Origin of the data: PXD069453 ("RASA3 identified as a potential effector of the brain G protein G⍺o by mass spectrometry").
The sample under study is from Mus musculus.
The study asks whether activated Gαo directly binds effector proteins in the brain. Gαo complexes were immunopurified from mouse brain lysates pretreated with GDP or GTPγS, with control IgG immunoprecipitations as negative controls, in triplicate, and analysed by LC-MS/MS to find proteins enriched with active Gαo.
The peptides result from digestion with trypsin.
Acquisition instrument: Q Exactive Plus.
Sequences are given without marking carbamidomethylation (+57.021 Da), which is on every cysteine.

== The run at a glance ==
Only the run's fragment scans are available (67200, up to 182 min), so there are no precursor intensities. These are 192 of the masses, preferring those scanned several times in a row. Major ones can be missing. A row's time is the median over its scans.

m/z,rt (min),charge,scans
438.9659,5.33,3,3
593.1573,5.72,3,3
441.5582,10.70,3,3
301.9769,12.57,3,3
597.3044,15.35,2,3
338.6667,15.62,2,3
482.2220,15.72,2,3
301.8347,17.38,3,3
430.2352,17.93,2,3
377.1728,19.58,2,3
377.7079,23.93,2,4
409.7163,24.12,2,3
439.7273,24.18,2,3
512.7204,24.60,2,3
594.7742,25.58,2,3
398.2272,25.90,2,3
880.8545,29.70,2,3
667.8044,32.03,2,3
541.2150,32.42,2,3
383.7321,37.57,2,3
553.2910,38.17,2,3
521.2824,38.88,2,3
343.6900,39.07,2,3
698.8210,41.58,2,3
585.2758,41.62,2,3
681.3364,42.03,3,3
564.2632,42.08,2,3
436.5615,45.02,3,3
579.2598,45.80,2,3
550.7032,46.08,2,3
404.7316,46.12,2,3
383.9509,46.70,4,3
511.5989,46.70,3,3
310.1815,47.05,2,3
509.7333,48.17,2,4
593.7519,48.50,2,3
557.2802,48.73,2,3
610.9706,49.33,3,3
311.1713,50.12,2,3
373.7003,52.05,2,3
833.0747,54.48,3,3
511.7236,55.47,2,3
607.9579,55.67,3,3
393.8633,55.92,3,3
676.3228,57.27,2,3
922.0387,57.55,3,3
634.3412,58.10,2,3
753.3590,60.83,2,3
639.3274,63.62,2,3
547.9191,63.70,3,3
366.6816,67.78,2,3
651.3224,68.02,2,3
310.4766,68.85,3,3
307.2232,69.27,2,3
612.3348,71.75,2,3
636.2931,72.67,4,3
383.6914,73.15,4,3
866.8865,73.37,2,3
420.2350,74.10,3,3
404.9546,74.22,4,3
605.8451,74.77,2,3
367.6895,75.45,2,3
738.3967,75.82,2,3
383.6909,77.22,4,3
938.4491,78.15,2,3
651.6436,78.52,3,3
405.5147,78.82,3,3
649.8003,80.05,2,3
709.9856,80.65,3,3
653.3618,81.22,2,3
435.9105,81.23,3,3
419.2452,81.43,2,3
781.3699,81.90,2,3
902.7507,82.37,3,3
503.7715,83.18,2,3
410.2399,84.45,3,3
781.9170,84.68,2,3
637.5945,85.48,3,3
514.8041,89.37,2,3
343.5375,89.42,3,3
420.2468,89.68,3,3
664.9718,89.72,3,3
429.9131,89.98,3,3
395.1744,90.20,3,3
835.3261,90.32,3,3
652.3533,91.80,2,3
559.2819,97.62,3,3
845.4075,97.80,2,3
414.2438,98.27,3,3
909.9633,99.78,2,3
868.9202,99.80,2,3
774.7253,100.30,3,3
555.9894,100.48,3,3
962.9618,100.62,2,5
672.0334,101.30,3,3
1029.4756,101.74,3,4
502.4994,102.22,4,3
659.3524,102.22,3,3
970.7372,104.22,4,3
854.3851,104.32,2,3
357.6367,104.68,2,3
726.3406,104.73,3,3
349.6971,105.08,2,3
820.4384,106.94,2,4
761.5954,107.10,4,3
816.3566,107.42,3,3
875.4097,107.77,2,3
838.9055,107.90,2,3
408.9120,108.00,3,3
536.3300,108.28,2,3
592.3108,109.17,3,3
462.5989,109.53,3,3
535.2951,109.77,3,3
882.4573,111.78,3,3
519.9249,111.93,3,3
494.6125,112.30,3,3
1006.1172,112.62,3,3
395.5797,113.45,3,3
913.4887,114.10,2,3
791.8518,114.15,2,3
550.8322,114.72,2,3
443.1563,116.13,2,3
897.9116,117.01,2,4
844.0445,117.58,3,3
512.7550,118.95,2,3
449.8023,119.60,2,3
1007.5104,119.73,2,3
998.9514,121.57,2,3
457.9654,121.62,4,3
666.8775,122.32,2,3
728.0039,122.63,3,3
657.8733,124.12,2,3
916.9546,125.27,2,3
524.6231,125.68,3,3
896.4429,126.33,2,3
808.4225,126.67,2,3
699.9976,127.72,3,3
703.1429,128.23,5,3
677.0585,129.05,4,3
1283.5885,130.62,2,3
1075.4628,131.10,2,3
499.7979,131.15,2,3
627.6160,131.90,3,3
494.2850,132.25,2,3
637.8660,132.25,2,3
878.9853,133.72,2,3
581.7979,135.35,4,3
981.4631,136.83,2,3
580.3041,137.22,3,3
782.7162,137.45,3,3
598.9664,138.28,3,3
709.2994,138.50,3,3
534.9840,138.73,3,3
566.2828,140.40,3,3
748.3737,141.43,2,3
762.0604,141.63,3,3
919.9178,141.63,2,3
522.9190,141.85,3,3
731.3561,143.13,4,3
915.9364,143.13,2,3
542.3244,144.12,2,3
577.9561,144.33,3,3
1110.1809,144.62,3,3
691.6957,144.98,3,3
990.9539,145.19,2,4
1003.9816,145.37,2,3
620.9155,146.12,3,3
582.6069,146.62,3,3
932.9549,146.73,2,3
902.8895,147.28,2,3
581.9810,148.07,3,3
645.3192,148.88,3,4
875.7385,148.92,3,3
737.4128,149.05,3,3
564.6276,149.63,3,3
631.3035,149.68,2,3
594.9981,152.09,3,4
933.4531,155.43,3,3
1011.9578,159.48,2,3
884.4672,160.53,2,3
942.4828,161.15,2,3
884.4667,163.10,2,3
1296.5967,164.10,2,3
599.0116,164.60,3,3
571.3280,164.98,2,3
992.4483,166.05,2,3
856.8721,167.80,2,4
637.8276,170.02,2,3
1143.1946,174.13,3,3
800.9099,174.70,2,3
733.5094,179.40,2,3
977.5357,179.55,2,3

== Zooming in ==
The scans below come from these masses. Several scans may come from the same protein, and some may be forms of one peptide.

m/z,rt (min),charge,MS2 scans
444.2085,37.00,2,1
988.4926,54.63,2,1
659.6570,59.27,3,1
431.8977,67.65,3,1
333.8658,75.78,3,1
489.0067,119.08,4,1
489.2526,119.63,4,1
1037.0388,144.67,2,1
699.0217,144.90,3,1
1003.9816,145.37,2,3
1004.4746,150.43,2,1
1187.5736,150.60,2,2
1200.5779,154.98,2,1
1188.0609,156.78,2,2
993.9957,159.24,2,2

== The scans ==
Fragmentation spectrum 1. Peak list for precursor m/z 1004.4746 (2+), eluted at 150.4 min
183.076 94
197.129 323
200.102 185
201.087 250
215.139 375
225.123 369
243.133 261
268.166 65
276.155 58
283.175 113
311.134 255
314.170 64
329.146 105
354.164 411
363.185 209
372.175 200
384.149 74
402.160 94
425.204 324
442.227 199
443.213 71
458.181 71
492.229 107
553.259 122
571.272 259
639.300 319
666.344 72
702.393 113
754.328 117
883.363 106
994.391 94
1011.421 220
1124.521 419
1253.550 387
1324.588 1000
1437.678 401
Peptide: ELQ[Deamidated]AQIAELQEDFESEK (prob. 99%)
Source protein: Myosin-10 (Myh10, Q61879)
Fragment ions: 276.155 y(2), 363.185 y(3), 492.229 y(4), 639.300 y(5), 754.328 y(6), 883.363 y(7), 1011.421 y(8), 1124.521 y(9), 1253.550 y(10), 1324.588 y(11), 1437.678 y(12), 243.133 b(2), 372.175 b(3), 443.213 b(4), 571.272 b(5), 994.391 y(8)-NH3, 225.123 b(2)-H2O, 354.164 b(3)-H2O, 425.204 b(4)-H2O, 553.259 b(5)-H2O, 666.344 b(6)-H2O, 215.139 a(2), 200.102 internal AQ, 201.087 internal Q[Deamidated]A, 314.170 internal LQ[Deamidated]A, 329.146 internal Q[Deamidated]AQ, 442.227 internal LQ[Deamidated]AQ

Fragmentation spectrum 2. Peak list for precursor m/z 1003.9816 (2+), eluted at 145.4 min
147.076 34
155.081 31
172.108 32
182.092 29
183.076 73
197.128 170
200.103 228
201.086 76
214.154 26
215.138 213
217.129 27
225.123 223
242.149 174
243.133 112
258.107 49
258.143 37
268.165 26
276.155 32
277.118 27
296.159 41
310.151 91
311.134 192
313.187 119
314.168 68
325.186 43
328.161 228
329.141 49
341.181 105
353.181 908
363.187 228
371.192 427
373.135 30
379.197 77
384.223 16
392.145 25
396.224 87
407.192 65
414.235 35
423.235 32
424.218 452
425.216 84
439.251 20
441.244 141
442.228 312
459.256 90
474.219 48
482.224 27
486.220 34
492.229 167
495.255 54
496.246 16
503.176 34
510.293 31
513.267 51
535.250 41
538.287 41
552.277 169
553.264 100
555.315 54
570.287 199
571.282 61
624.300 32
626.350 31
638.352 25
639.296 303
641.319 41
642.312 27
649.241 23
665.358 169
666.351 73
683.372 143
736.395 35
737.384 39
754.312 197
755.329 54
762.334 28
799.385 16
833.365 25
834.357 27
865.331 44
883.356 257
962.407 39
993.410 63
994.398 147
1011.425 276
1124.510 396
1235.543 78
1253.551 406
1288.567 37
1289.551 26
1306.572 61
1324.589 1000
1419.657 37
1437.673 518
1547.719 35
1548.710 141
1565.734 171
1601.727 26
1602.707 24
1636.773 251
Compared with scan 1, the neutral mass is about 0.99 Da lighter. Shared peaks include that scan's y(3), y(4), y(5), y(8), y(9), y(10), y(11) and y(12). Moved by the same mass: scan 1's b(3) to 371.192, b(4) to 442.228, b(5) to 570.287.
Peptide: ELQAQIAELQEDFESEK (prob. 99%)
Source protein: Myosin-10 (Myh10, Q61879)
Fragment ions: 276.155 y(2), 363.187 y(3), 492.229 y(4), 639.296 y(5), 1011.425 y(8), 1124.510 y(9), 1253.551 y(10), 1324.589 y(11), 1437.673 y(12), 1565.734 y(13), 1636.773 y(14), 243.133 b(2), 371.192 b(3), 442.228 b(4), 570.287 b(5), 683.372 b(6), 258.143 y(2)-H2O, 474.219 y(4)-H2O, 993.410 y(8)-H2O, 994.398 y(8)-NH3, 1235.543 y(10)-H2O, 1306.572 y(11)-H2O, 1419.657 y(12)-H2O, 1547.719 y(13)-H2O, 1548.710 y(13)-NH3, 225.123 b(2)-H2O, 353.181 b(3)-H2O, 424.218 b(4)-H2O, 552.277 b(5)-H2O, 553.264 b(5)-NH3, 665.358 b(6)-H2O, 666.351 b(6)-NH3, 736.395 b(7)-H2O, 737.384 b(7)-NH3, 215.138 a(2), 414.235 a(4), 172.108 internal QA-CO, 183.076 internal AE-H2O, 200.103 internal QA, 201.086 internal AE, 214.154 internal LQ-CO, 242.149 internal LQ, 258.107 internal QE, 277.118 internal FE, 296.159 internal IAE-H2O, 313.187 internal LQA, 314.168 internal IAE, 328.161 internal QAQ, 373.135 internal QED, 384.223 internal AQIA, 392.145 internal EDF, 441.244 internal LQAQ, 486.220 internal LQED

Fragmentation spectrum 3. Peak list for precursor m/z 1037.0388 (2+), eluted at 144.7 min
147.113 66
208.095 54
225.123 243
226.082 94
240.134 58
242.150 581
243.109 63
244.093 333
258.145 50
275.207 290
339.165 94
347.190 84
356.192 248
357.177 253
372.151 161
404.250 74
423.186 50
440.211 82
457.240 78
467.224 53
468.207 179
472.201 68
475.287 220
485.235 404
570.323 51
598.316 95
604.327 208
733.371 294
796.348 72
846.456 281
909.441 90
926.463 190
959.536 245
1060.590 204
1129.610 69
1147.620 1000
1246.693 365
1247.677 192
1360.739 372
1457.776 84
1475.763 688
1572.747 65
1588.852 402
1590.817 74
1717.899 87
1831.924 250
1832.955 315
Peptide: LQNELDNVSTLLEEAEKK (prob. 99%)
Source protein: Myosin-10 (Myh10, Q61879)
Fragment ions: 147.113 y(1), 275.207 y(2), 404.250 y(3), 475.287 y(4), 604.327 y(5), 733.371 y(6), 846.456 y(7), 959.536 y(8), 1060.590 y(9), 1147.620 y(10), 1246.693 y(11), 1360.739 y(12), 1475.763 y(13), 1588.852 y(14), 1717.899 y(15), 1831.924 y(16), 242.150 b(2), 356.192 b(3), 485.235 b(4), 598.316 b(5), 926.463 b(8), 1129.610 y(10)-H2O, 225.123 b(2)-NH3, 339.165 b(3)-NH3, 467.224 b(4)-H2O, 468.207 b(4)-NH3, 909.441 b(8)-NH3, 457.240 a(4), 570.323 a(5), 226.082 internal NE-H2O, 240.134 internal EK-H2O, 243.109 internal QN, 244.093 internal NE, 258.145 internal EK, 357.177 internal NEL, 372.151 internal QNE, 472.201 internal NELD

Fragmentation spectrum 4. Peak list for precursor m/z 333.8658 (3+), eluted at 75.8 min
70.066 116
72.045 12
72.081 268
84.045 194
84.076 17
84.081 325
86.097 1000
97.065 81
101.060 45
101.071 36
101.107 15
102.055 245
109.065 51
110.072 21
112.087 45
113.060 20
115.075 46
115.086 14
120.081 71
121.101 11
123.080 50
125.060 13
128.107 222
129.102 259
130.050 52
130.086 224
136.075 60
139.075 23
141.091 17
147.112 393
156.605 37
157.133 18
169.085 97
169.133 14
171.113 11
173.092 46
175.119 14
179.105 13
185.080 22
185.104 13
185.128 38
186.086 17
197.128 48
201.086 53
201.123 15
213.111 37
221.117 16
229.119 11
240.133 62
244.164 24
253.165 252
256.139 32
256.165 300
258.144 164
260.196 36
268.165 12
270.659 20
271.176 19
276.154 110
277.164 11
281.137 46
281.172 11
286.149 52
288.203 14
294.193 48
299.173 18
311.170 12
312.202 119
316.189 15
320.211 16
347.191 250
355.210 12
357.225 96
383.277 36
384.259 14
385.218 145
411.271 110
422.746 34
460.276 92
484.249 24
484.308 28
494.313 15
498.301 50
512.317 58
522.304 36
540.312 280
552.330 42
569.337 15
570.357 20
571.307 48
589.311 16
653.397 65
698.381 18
Peptide: [Acetyl]-LRVELAEK (prob. 90%)
Source protein: Myosin-10 (Myh10, Q61879)
Fragment ions: 147.112 y(1), 276.154 y(2), 347.191 y(3), 460.276 y(4), 589.311 y(5), 422.746 y(7)²⁺, 312.202 b(2), 156.605 b(2)²⁺, 411.271 b(3), 540.312 b(4), 270.659 b(4)²⁺, 653.397 b(5), 129.102 y(1)-H2O, 130.086 y(1)-NH3, 258.144 y(2)-H2O, 571.307 y(5)-H2O, 294.193 b(2)-H2O, 522.304 b(4)-H2O, 128.107 a(1), 383.277 a(3), 512.317 a(4), 157.133 internal LA-CO, 173.092 internal AE-CO, 185.128 internal LA, 201.086 internal AE, 201.123 internal VE-CO, 229.119 internal VE, 385.218 internal RVE, 498.301 internal RVEL, 72.081 immonium V, 84.045 immonium E-H2O, 84.081 immonium K-NH3, 86.097 immonium L/I, 101.107 immonium K, 102.055 immonium E, 112.087 immonium R-NH3

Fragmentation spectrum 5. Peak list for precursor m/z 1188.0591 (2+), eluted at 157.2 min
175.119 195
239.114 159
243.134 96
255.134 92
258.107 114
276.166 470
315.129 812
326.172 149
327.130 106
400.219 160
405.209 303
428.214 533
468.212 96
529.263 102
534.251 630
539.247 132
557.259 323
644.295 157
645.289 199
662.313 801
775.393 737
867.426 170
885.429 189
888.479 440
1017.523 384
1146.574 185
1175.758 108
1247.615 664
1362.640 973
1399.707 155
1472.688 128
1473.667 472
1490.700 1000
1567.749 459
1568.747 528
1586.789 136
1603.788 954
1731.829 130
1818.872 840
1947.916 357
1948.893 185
Peptide: DAAGLESQLQDTQ[Deamidated]ELLQEETR (prob. 99%)
Source protein: Myosin-10 (Myh10, Q61879)
Fragment ions: 175.119 y(1), 276.166 y(2), 405.209 y(3), 534.251 y(4), 662.313 y(5), 775.393 y(6), 888.479 y(7), 1017.523 y(8), 1146.574 y(9), 1247.615 y(10), 1362.640 y(11), 1490.700 y(12), 1603.788 y(13), 1731.829 y(14), 1818.872 y(15), 1947.916 y(16), 258.107 b(3), 315.129 b(4), 428.214 b(5), 557.259 b(6), 644.295 b(7), 885.429 b(9), 645.289 y(5)-NH3, 1472.688 y(12)-H2O, 1473.667 y(12)-NH3, 539.247 b(6)-H2O, 867.426 b(9)-H2O, 400.219 a(5), 529.263 a(6), 243.134 internal LE

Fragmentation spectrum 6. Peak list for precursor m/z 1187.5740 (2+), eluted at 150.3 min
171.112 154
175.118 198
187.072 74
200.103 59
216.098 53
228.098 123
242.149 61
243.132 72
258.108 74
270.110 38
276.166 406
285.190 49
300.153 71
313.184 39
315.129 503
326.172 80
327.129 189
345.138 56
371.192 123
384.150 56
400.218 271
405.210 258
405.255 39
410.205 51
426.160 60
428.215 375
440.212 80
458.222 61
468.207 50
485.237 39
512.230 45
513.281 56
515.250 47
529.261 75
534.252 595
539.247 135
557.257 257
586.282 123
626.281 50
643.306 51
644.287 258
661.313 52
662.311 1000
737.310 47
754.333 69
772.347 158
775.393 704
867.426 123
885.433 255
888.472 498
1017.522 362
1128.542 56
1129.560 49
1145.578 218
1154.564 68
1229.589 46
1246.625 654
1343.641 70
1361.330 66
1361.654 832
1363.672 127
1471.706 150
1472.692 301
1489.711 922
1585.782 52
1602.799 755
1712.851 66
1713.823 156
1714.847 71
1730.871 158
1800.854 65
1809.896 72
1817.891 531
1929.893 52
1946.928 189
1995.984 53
Against scan 5, the neutral mass is about 0.97 Da lighter. Shared peaks include that scan's y(1), y(2), y(3), y(4), y(5), y(6), y(7) and y(8). Moved by the same mass: that scan's y(9) to 1145.578, y(10) to 1246.625, y(11) to 1361.654, y(12) to 1489.711, y(13) to 1602.799.
Peptide: DAAGLESQLQDTQELLQEETR (prob. 99%)
Source protein: Myosin-10 (Myh10, Q61879)
Fragment ions: 175.118 y(1), 276.166 y(2), 405.210 y(3), 534.252 y(4), 662.311 y(5), 775.393 y(6), 888.472 y(7), 1017.522 y(8), 1145.578 y(9), 1246.625 y(10), 1361.654 y(11), 1489.711 y(12), 1602.799 y(13), 1730.871 y(14), 1817.891 y(15), 1946.928 y(16), 187.072 b(2), 258.108 b(3), 315.129 b(4), 428.215 b(5), 557.257 b(6), 644.287 b(7), 772.347 b(8), 885.433 b(9), 1128.542 y(9)-NH3, 1229.589 y(10)-NH3, 1343.641 y(11)-H2O, 1471.706 y(12)-H2O, 1472.692 y(12)-NH3, 1585.782 y(13)-NH3, 1713.823 y(14)-NH3, 1800.854 y(15)-NH3, 1929.893 y(16)-NH3, 410.205 b(5)-H2O, 539.247 b(6)-H2O, 626.281 b(7)-H2O, 754.333 b(8)-H2O, 867.426 b(9)-H2O, 400.218 a(5), 529.261 a(6), 171.112 internal GL, 200.103 internal AAG, 216.098 internal SQ, 242.149 internal QL, 243.132 internal LE, 300.153 internal GLE, 327.129 internal ESQ-H2O, 345.138 internal ESQ, 371.192 internal QEL, 458.222 internal LESQ, 485.237 internal QLQD

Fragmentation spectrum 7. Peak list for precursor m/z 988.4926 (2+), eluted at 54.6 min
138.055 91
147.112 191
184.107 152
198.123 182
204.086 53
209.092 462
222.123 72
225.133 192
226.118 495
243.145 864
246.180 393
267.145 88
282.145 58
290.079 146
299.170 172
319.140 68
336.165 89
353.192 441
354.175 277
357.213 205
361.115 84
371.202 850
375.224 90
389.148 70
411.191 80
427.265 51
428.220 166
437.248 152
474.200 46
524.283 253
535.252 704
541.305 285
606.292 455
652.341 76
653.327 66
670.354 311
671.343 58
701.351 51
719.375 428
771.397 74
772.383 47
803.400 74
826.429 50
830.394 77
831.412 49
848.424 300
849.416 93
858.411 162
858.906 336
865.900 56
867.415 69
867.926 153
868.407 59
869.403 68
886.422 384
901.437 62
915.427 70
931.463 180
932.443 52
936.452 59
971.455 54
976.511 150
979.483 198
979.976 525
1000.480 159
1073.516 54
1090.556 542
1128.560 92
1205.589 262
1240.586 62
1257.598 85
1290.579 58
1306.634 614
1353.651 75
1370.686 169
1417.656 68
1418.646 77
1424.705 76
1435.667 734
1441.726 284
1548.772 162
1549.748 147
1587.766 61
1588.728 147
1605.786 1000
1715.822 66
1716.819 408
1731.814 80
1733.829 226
Peptide: NKQGLETDNKELACEVK (prob. 99%)
Source protein: Myosin-10 (Myh10, Q61879)
Fragment ions: 147.112 y(1), 246.180 y(2), 375.224 y(3), 535.252 y(4), 606.292 y(5), 719.375 y(6), 848.424 y(7), 976.511 y(8), 1090.556 y(9), 1205.589 y(10), 1306.634 y(11), 1435.667 y(12), 1548.772 y(13), 1605.786 y(14), 803.400 y(14)²⁺, 1733.829 y(15), 867.415 y(15)²⁺, 931.463 y(16)²⁺, 243.145 b(2), 371.202 b(3), 428.220 b(4), 541.305 b(5), 670.354 b(6), 771.397 b(7), 886.422 b(8), 1000.480 b(9), 1128.560 b(10), 1257.598 b(11), 1370.686 b(12), 1441.726 b(13), 865.900 b(15)²⁺, 915.427 b(16)²⁺, 357.213 y(3)-H2O, 830.394 y(7)-H2O, 1073.516 y(9)-NH3, 1417.656 y(12)-H2O, 1418.646 y(12)-NH3, 1587.766 y(14)-H2O, 1588.728 y(14)-NH3, 1715.822 y(15)-H2O, 1716.819 y(15)-NH3, 858.411 y(15)-H2O²⁺, 858.906 y(15)-NH3²⁺, 225.133 b(2)-H2O, 226.118 b(2)-NH3, 353.192 b(3)-H2O, 354.175 b(3)-NH3, 411.191 b(4)-NH3, 524.283 b(5)-NH3, 652.341 b(6)-H2O, 653.327 b(6)-NH3, 868.407 b(8)-H2O, 869.403 b(8)-NH3, 1240.586 b(11)-NH3, 1353.651 b(12)-NH3, 1424.705 b(13)-NH3, 979.483 precursor-H2O²⁺, 979.976 precursor-NH3²⁺, 290.079 internal CE, 299.170 internal QGL, 361.115 internal ACE, 389.148 internal CEV, 427.265 internal KQGL, 474.200 internal ELAC

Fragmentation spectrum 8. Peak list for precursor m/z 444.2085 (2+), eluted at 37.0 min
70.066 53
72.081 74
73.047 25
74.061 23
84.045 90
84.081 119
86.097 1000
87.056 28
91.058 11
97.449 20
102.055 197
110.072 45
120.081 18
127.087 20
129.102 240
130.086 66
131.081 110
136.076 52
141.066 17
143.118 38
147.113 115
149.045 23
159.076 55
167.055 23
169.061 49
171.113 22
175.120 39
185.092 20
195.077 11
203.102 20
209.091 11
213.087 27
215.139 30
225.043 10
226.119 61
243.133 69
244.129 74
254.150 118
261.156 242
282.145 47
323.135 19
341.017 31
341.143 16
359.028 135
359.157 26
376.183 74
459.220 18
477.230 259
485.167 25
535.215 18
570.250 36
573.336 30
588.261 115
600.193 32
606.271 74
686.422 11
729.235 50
Peptide: [Gln->pyro-Glu]-QGLETDNK (prob. 99%)
Source protein: Myosin-10 (Myh10, Q61879)
Fragment ions: 147.113 y(1), 261.156 y(2), 376.183 y(3), 477.230 y(4), 606.271 y(5), 169.061 b(2), 282.145 b(3), 129.102 y(1)-H2O, 130.086 y(1)-NH3, 244.129 y(2)-NH3, 359.157 y(3)-NH3, 459.220 y(4)-H2O, 588.261 y(5)-H2O, 84.045 a(1), 141.066 a(2), 254.150 a(3), 143.118 internal GL-CO, 171.113 internal GL, 215.139 internal LE-CO, 243.133 internal LE, 74.061 immonium T, 84.081 immonium K-NH3, 86.097 immonium L/I, 87.056 immonium N, 102.055 immonium E

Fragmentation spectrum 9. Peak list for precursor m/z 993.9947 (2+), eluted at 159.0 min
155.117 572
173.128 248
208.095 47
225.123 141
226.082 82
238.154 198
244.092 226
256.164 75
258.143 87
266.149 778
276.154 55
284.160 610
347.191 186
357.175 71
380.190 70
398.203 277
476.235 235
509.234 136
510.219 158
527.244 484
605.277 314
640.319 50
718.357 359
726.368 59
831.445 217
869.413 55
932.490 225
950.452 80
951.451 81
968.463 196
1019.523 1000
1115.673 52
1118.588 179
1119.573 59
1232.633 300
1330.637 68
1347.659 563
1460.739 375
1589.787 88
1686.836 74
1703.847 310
Peptide: unassigned

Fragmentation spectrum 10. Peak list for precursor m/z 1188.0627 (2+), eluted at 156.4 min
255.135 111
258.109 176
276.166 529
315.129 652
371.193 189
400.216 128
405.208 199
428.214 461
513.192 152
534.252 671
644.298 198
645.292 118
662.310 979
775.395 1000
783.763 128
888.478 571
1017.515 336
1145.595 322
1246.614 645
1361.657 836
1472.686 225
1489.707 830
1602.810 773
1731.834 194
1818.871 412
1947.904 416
Same precursor as scan 5. A modification may sit on another residue here, which would move the fragments between the two sites. Shared peaks include that scan's y(4), y(5), y(6), y(7), y(8), y(14), y(15) and y(16).
Peptide: DAAGLESQ[Deamidated]LQDTQELLQEETR (prob. 99%)
Source protein: Myosin-10 (Myh10, Q61879)
Fragment ions: 276.166 y(2), 405.208 y(3), 534.252 y(4), 662.310 y(5), 775.395 y(6), 888.478 y(7), 1017.515 y(8), 1145.595 y(9), 1246.614 y(10), 1361.657 y(11), 1489.707 y(12), 1602.810 y(13), 1731.834 y(14), 1818.871 y(15), 1947.904 y(16), 258.109 b(3), 315.129 b(4), 428.214 b(5), 644.298 b(7), 645.292 y(5)-NH3, 1472.686 y(12)-NH3, 400.216 a(5), 371.193 internal Q[Deamidated]LQ

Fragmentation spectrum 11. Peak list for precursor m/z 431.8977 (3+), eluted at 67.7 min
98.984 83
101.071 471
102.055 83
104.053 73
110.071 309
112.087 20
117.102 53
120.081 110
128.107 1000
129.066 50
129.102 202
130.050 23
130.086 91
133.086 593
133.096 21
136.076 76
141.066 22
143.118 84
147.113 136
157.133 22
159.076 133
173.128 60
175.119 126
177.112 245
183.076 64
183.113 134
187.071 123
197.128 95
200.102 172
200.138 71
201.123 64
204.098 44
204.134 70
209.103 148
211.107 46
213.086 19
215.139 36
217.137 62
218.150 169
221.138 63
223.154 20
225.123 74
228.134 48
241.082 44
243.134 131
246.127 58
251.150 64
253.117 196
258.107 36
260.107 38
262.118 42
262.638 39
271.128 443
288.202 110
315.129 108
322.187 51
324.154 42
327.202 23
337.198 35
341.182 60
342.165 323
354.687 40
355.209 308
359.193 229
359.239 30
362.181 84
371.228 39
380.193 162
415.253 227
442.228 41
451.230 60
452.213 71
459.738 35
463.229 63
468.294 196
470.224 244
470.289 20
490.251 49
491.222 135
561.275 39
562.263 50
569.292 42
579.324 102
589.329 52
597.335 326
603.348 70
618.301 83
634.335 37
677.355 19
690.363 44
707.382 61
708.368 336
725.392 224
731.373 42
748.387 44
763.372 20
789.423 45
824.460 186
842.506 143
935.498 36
Peptide: [Acetyl]-LDAQVQELHAK (prob. 85%) / something unlisted (prob. 15%)
Source protein: Myosin-10 (Myh10, Q61879)
Fragment ions: 147.113 y(1), 218.150 y(2), 355.209 y(3), 468.294 y(4), 597.335 y(5), 725.392 y(6), 824.460 y(7), 271.128 b(2), 342.165 b(3), 470.224 b(4), 569.292 b(5), 129.102 y(1)-H2O, 130.086 y(1)-NH3, 200.138 y(2)-H2O, 201.123 y(2)-NH3, 337.198 y(3)-H2O, 579.324 y(5)-H2O, 707.382 y(6)-H2O, 708.368 y(6)-NH3, 354.687 y(6)-NH3²⁺, 935.498 y(8)-NH3, 253.117 b(2)-H2O, 324.154 b(3)-H2O, 452.213 b(4)-H2O, 128.107 a(1), 243.134 a(2), 442.228 a(4), 159.076 internal DA-CO, 187.071 internal DA, 200.102 internal AQ, 209.103 internal HA, 223.154 internal LH-CO, 228.134 internal QV, 251.150 internal LH, 258.107 internal QE, 315.129 internal DAQ, 322.187 internal LHA, 362.181 internal ELH-H2O, 380.193 internal ELH, 451.230 internal ELHA, 101.071 immonium Q, 102.055 immonium E, 110.071 immonium H

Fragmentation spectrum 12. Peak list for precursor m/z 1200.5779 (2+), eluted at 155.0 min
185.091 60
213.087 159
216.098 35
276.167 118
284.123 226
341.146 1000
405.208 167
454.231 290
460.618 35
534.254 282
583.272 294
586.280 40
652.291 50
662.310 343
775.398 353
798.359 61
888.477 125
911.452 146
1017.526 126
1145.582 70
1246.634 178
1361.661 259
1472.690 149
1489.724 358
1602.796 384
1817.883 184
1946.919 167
Relative to scan 6, the neutral mass is about 26.01 Da heavier. Shared peaks include scan 6's y(8), y(9), y(10), y(11), y(12), y(13), y(15) and y(16). Shifted by that mass: that scan's b(3) to 284.123, b(4) to 341.146, b(5) to 454.231, b(6) to 583.272, b(8) to 798.359.
Peptide: [Delta:H(2)C(2)]-DAAGLESQLQDTQELLQEETR (prob. 90%)
Source protein: Myosin-10 (Myh10, Q61879)
Fragment ions: 276.167 y(2), 405.208 y(3), 534.254 y(4), 662.310 y(5), 775.398 y(6), 888.477 y(7), 1017.526 y(8), 1145.582 y(9), 1246.634 y(10), 1361.661 y(11), 1489.724 y(12), 1602.796 y(13), 1817.883 y(15), 1946.919 y(16), 213.087 b(2), 284.123 b(3), 341.146 b(4), 454.231 b(5), 583.272 b(6), 798.359 b(8), 911.452 b(9), 1472.690 y(12)-NH3, 652.291 b(7)-H2O, 185.091 a(2), 216.098 internal SQ

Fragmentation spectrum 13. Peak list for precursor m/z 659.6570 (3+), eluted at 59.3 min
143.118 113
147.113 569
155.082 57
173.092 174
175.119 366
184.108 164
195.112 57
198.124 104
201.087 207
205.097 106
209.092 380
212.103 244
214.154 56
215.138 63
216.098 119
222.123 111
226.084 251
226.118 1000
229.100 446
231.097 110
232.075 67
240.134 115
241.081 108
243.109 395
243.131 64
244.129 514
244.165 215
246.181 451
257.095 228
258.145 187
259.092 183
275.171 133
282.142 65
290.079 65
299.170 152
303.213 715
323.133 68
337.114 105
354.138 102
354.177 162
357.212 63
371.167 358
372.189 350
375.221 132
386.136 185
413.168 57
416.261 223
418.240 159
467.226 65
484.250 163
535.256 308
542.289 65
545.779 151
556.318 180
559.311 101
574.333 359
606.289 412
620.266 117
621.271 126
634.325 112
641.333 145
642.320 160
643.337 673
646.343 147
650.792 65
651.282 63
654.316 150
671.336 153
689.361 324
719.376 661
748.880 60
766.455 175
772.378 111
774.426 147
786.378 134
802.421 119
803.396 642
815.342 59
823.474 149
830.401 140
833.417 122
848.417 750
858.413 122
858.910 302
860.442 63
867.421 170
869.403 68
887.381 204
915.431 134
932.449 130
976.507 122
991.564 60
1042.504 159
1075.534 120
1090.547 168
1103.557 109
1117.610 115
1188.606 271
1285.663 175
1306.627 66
Compared with scan 7, the neutral mass is about 0.98 Da heavier. The peaks in common include that scan's y(5), y(6), y(7), y(8), y(9), y(11), y(14)²⁺ and y(15)²⁺. Moved by the same mass: that scan's b(2) to 244.129, b(3) to 372.189, b(5) to 542.289, b(6) to 671.336, b(7) to 772.378.
Peptide: N[Deamidated]KQGLETDNKELACEVK (prob. 99%)
Source protein: Myosin-10 (Myh10, Q61879)
Fragment ions: 147.113 y(1), 246.181 y(2), 375.221 y(3), 535.256 y(4), 606.289 y(5), 719.376 y(6), 848.417 y(7), 976.507 y(8), 1090.547 y(9), 545.779 y(9)²⁺, 1306.627 y(11), 803.396 y(14)²⁺, 867.421 y(15)²⁺, 244.129 b(2), 372.189 b(3), 542.289 b(5), 671.336 b(6), 772.378 b(7), 357.212 y(3)-H2O, 830.401 y(7)-H2O, 858.413 y(15)-H2O²⁺, 858.910 y(15)-NH3²⁺, 226.118 b(2)-H2O, 354.177 b(3)-H2O, 654.316 b(6)-NH3, 869.403 b(8)-H2O, 643.337 a(6), 299.170 internal QGL

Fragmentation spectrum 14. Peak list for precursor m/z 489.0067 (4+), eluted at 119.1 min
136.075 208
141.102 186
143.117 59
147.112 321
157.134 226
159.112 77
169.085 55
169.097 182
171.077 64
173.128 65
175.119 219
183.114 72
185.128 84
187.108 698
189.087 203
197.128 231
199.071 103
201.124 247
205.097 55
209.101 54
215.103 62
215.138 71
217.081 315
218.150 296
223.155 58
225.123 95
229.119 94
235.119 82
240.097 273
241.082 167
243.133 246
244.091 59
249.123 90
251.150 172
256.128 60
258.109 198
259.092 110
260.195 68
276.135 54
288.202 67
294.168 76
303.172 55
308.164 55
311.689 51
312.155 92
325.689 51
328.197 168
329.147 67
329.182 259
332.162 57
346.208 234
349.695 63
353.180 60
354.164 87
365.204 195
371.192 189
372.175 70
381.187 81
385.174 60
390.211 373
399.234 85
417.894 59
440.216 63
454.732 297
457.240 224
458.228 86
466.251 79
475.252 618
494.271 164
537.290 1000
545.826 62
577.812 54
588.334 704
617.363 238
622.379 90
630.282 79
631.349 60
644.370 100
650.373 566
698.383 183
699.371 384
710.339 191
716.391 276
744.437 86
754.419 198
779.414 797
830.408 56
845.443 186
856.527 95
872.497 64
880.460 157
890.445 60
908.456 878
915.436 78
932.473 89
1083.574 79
Peptide: RHATALEELSEQLEQAK (prob. 99%)
Source protein: Myosin-10 (Myh10, Q61879)
Fragment ions: 147.112 y(1), 218.150 y(2), 346.208 y(3), 475.252 y(4), 588.334 y(5), 716.391 y(6), 845.443 y(7), 932.473 y(8), 294.168 b(2), 365.204 b(3), 466.251 b(4), 537.290 b(5), 650.373 b(6), 325.689 b(6)²⁺, 779.414 b(7), 390.211 b(7)²⁺, 908.456 b(8), 454.732 b(8)²⁺, 201.124 y(2)-NH3, 328.197 y(3)-H2O, 329.182 y(3)-NH3, 457.240 y(4)-H2O, 458.228 y(4)-NH3, 698.383 y(6)-H2O, 699.371 y(6)-NH3, 349.695 y(6)-H2O²⁺, 915.436 y(8)-NH3, 890.445 b(8)-H2O, 622.379 a(6), 880.460 a(8), 157.134 internal AL-CO, 185.128 internal AL, 189.087 internal SE-CO, 199.071 internal SE-H2O, 209.101 internal HA, 215.138 internal LE-CO, 217.081 internal SE, 225.123 internal LE-H2O, 240.097 internal EQ-H2O, 241.082 internal EE-H2O, 243.133 internal LE, 258.109 internal EQ, 259.092 internal EE, 329.147 internal EQA, 353.180 internal EQL-H2O, 354.164 internal LEE-H2O, 371.192 internal EQL, 372.175 internal LEE, 381.187 internal HATA

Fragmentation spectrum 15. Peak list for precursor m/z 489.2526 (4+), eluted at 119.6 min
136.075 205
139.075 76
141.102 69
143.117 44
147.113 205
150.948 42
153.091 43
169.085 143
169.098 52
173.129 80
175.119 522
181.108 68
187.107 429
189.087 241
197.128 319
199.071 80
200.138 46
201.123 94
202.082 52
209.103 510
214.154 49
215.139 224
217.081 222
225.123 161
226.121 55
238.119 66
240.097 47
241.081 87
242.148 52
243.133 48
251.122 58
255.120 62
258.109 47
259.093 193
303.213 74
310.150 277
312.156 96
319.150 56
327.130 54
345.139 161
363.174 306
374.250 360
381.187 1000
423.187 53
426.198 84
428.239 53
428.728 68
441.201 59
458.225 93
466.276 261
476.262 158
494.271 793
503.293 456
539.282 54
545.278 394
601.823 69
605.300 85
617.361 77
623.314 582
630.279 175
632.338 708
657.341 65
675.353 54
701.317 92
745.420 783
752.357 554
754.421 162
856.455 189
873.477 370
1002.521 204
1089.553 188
Peptide: HATALEELSEQLEQ[Deamidated]AKR (prob. 99%)
Source protein: Myosin-10 (Myh10, Q61879)
Fragment ions: 175.119 y(1), 303.213 y(2), 374.250 y(3), 503.293 y(4), 632.338 y(5), 745.420 y(6), 873.477 y(7), 1002.521 y(8), 1089.553 y(9), 545.278 y(9)²⁺, 601.823 y(10)²⁺, 209.103 b(2), 310.150 b(3), 381.187 b(4), 494.271 b(5), 623.314 b(6), 752.357 b(7), 856.455 y(7)-NH3, 428.239 y(7)-H2O²⁺, 428.728 y(7)-NH3²⁺, 657.341 y(11)-H2O²⁺, 363.174 b(4)-H2O, 476.262 b(5)-H2O, 181.108 a(2), 466.276 a(5), 173.129 internal LS-CO, 189.087 internal SE-CO, 199.071 internal SE-H2O, 200.138 internal AK, 201.123 internal LS, 214.154 internal QL-CO, 215.139 internal LE-CO, 217.081 internal SE, 225.123 internal LE-H2O, 240.097 internal EQ-H2O, 241.081 internal EE-H2O, 242.148 internal QL, 243.133 internal LE, 258.109 internal EQ, 259.093 internal EE, 327.130 internal SEQ-H2O, 345.139 internal SEQ, 458.225 internal LSEQ

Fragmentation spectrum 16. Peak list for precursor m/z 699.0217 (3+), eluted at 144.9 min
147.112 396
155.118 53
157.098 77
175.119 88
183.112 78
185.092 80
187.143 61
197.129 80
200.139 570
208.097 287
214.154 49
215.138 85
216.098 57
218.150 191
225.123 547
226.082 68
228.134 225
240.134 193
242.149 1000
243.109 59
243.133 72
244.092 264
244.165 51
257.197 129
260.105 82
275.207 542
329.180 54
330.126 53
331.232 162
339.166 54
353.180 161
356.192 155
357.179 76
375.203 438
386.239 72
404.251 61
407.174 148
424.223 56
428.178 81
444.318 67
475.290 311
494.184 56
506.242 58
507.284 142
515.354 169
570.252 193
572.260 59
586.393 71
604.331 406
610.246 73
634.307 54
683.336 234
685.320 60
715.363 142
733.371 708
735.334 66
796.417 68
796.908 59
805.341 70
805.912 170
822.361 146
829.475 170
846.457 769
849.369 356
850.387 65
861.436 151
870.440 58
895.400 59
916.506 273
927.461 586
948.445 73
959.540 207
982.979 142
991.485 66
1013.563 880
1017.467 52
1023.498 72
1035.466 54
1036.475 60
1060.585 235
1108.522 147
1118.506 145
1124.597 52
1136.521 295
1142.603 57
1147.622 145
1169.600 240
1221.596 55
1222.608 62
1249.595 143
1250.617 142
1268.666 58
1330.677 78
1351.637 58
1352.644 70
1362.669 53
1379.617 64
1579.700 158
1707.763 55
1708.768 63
Against scan 3, the neutral mass is about 21.98 Da heavier. Shared peaks include that scan's y(3), y(4), y(5), y(6), y(7), y(8), y(9) and y(10). Moved by the same mass: that scan's b(8) to 948.445.
Peptide: LQNELDNVSTLLEEAEKK + a sodium ion in place of a proton (+21.982 Da) (site open) (prob. 90%)
Source protein: Myosin-10 (Myh10, Q61879)
Fragment ions: 147.112 y(1), 275.207 y(2), 404.251 y(3), 475.290 y(4), 604.331 y(5), 733.371 y(6), 846.457 y(7), 959.540 y(8), 1060.585 y(9), 1147.622 y(10), 805.912 y(14)²⁺, 870.440 y(15)²⁺, 927.461 y(16)²⁺, 991.485 y(17)²⁺, 242.149 b(2), 356.192 b(3), 735.334 b(6), 849.369 b(7), 948.445 b(8), 1035.466 b(9), 1136.521 b(10), 1249.595 b(11), 1362.669 b(12), 257.197 y(2)-H2O, 386.239 y(3)-H2O, 715.363 y(6)-H2O, 796.908 y(14)-H2O²⁺, 861.436 y(15)-H2O²⁺, 982.979 y(17)-NH3²⁺, 225.123 b(2)-NH3, 339.166 b(3)-NH3, 1017.467 b(9)-H2O, 1118.506 b(10)-H2O, 214.154 a(2), 1108.522 a(10), 187.143 internal TL-CO, 197.129 internal TL-H2O, 215.138 internal TL, 216.098 internal NE-CO, 226.082 internal NE-H2O, 243.109 internal QN, 243.133 internal EL, 244.092 internal NE, 329.180 internal AEK, 330.126 internal EEA, 494.184 internal NELD[Cation:Na], 1036.475 b(9)+i

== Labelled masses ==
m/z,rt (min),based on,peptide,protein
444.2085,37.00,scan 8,[Gln->pyro-Glu]-QGLETDNK,Myh10
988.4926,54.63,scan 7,NKQGLETDNKELACEVK,Myh10
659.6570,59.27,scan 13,N[Deamidated]KQGLETDNKELACEVK,Myh10
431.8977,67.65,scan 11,[Acetyl]-LDAQVQELHAK,Myh10
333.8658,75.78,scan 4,[Acetyl]-LRVELAEK,Myh10
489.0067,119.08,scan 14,RHATALEELSEQLEQAK,Myh10
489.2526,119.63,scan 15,HATALEELSEQLEQ[Deamidated]AKR,Myh10
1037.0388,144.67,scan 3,LQNELDNVSTLLEEAEKK,Myh10
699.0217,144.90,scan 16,LQNELDNVSTLLEEAEKK with a sodium ion in place of a proton (+21.982 Da); the site is not settled,Myh10
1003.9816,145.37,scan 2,ELQAQIAELQEDFESEK,Myh10
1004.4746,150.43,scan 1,ELQ[Deamidated]AQIAELQEDFESEK,Myh10
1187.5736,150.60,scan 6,DAAGLESQLQDTQELLQEETR,Myh10
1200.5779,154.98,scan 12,[Delta:H(2)C(2)]-DAAGLESQLQDTQELLQEETR,Myh10
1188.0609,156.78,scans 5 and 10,DAAGLESQLQDTQ[Deamidated]ELLQEETR,Myh10
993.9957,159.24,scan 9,no label,-

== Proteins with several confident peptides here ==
- Scans 1, 2, 3, 4, 5, 6, 7, 8, 10, 11, 12, 13, 14, 15 and 16: 9 peptides of Myosin-10 (Myh10, Q61879). These scans cover residues 1115-1131, 1200-1217, 1225-1241, 1257-1267, 1274-1281, 1285-1302 and 1309-1329 of its 1976 residues.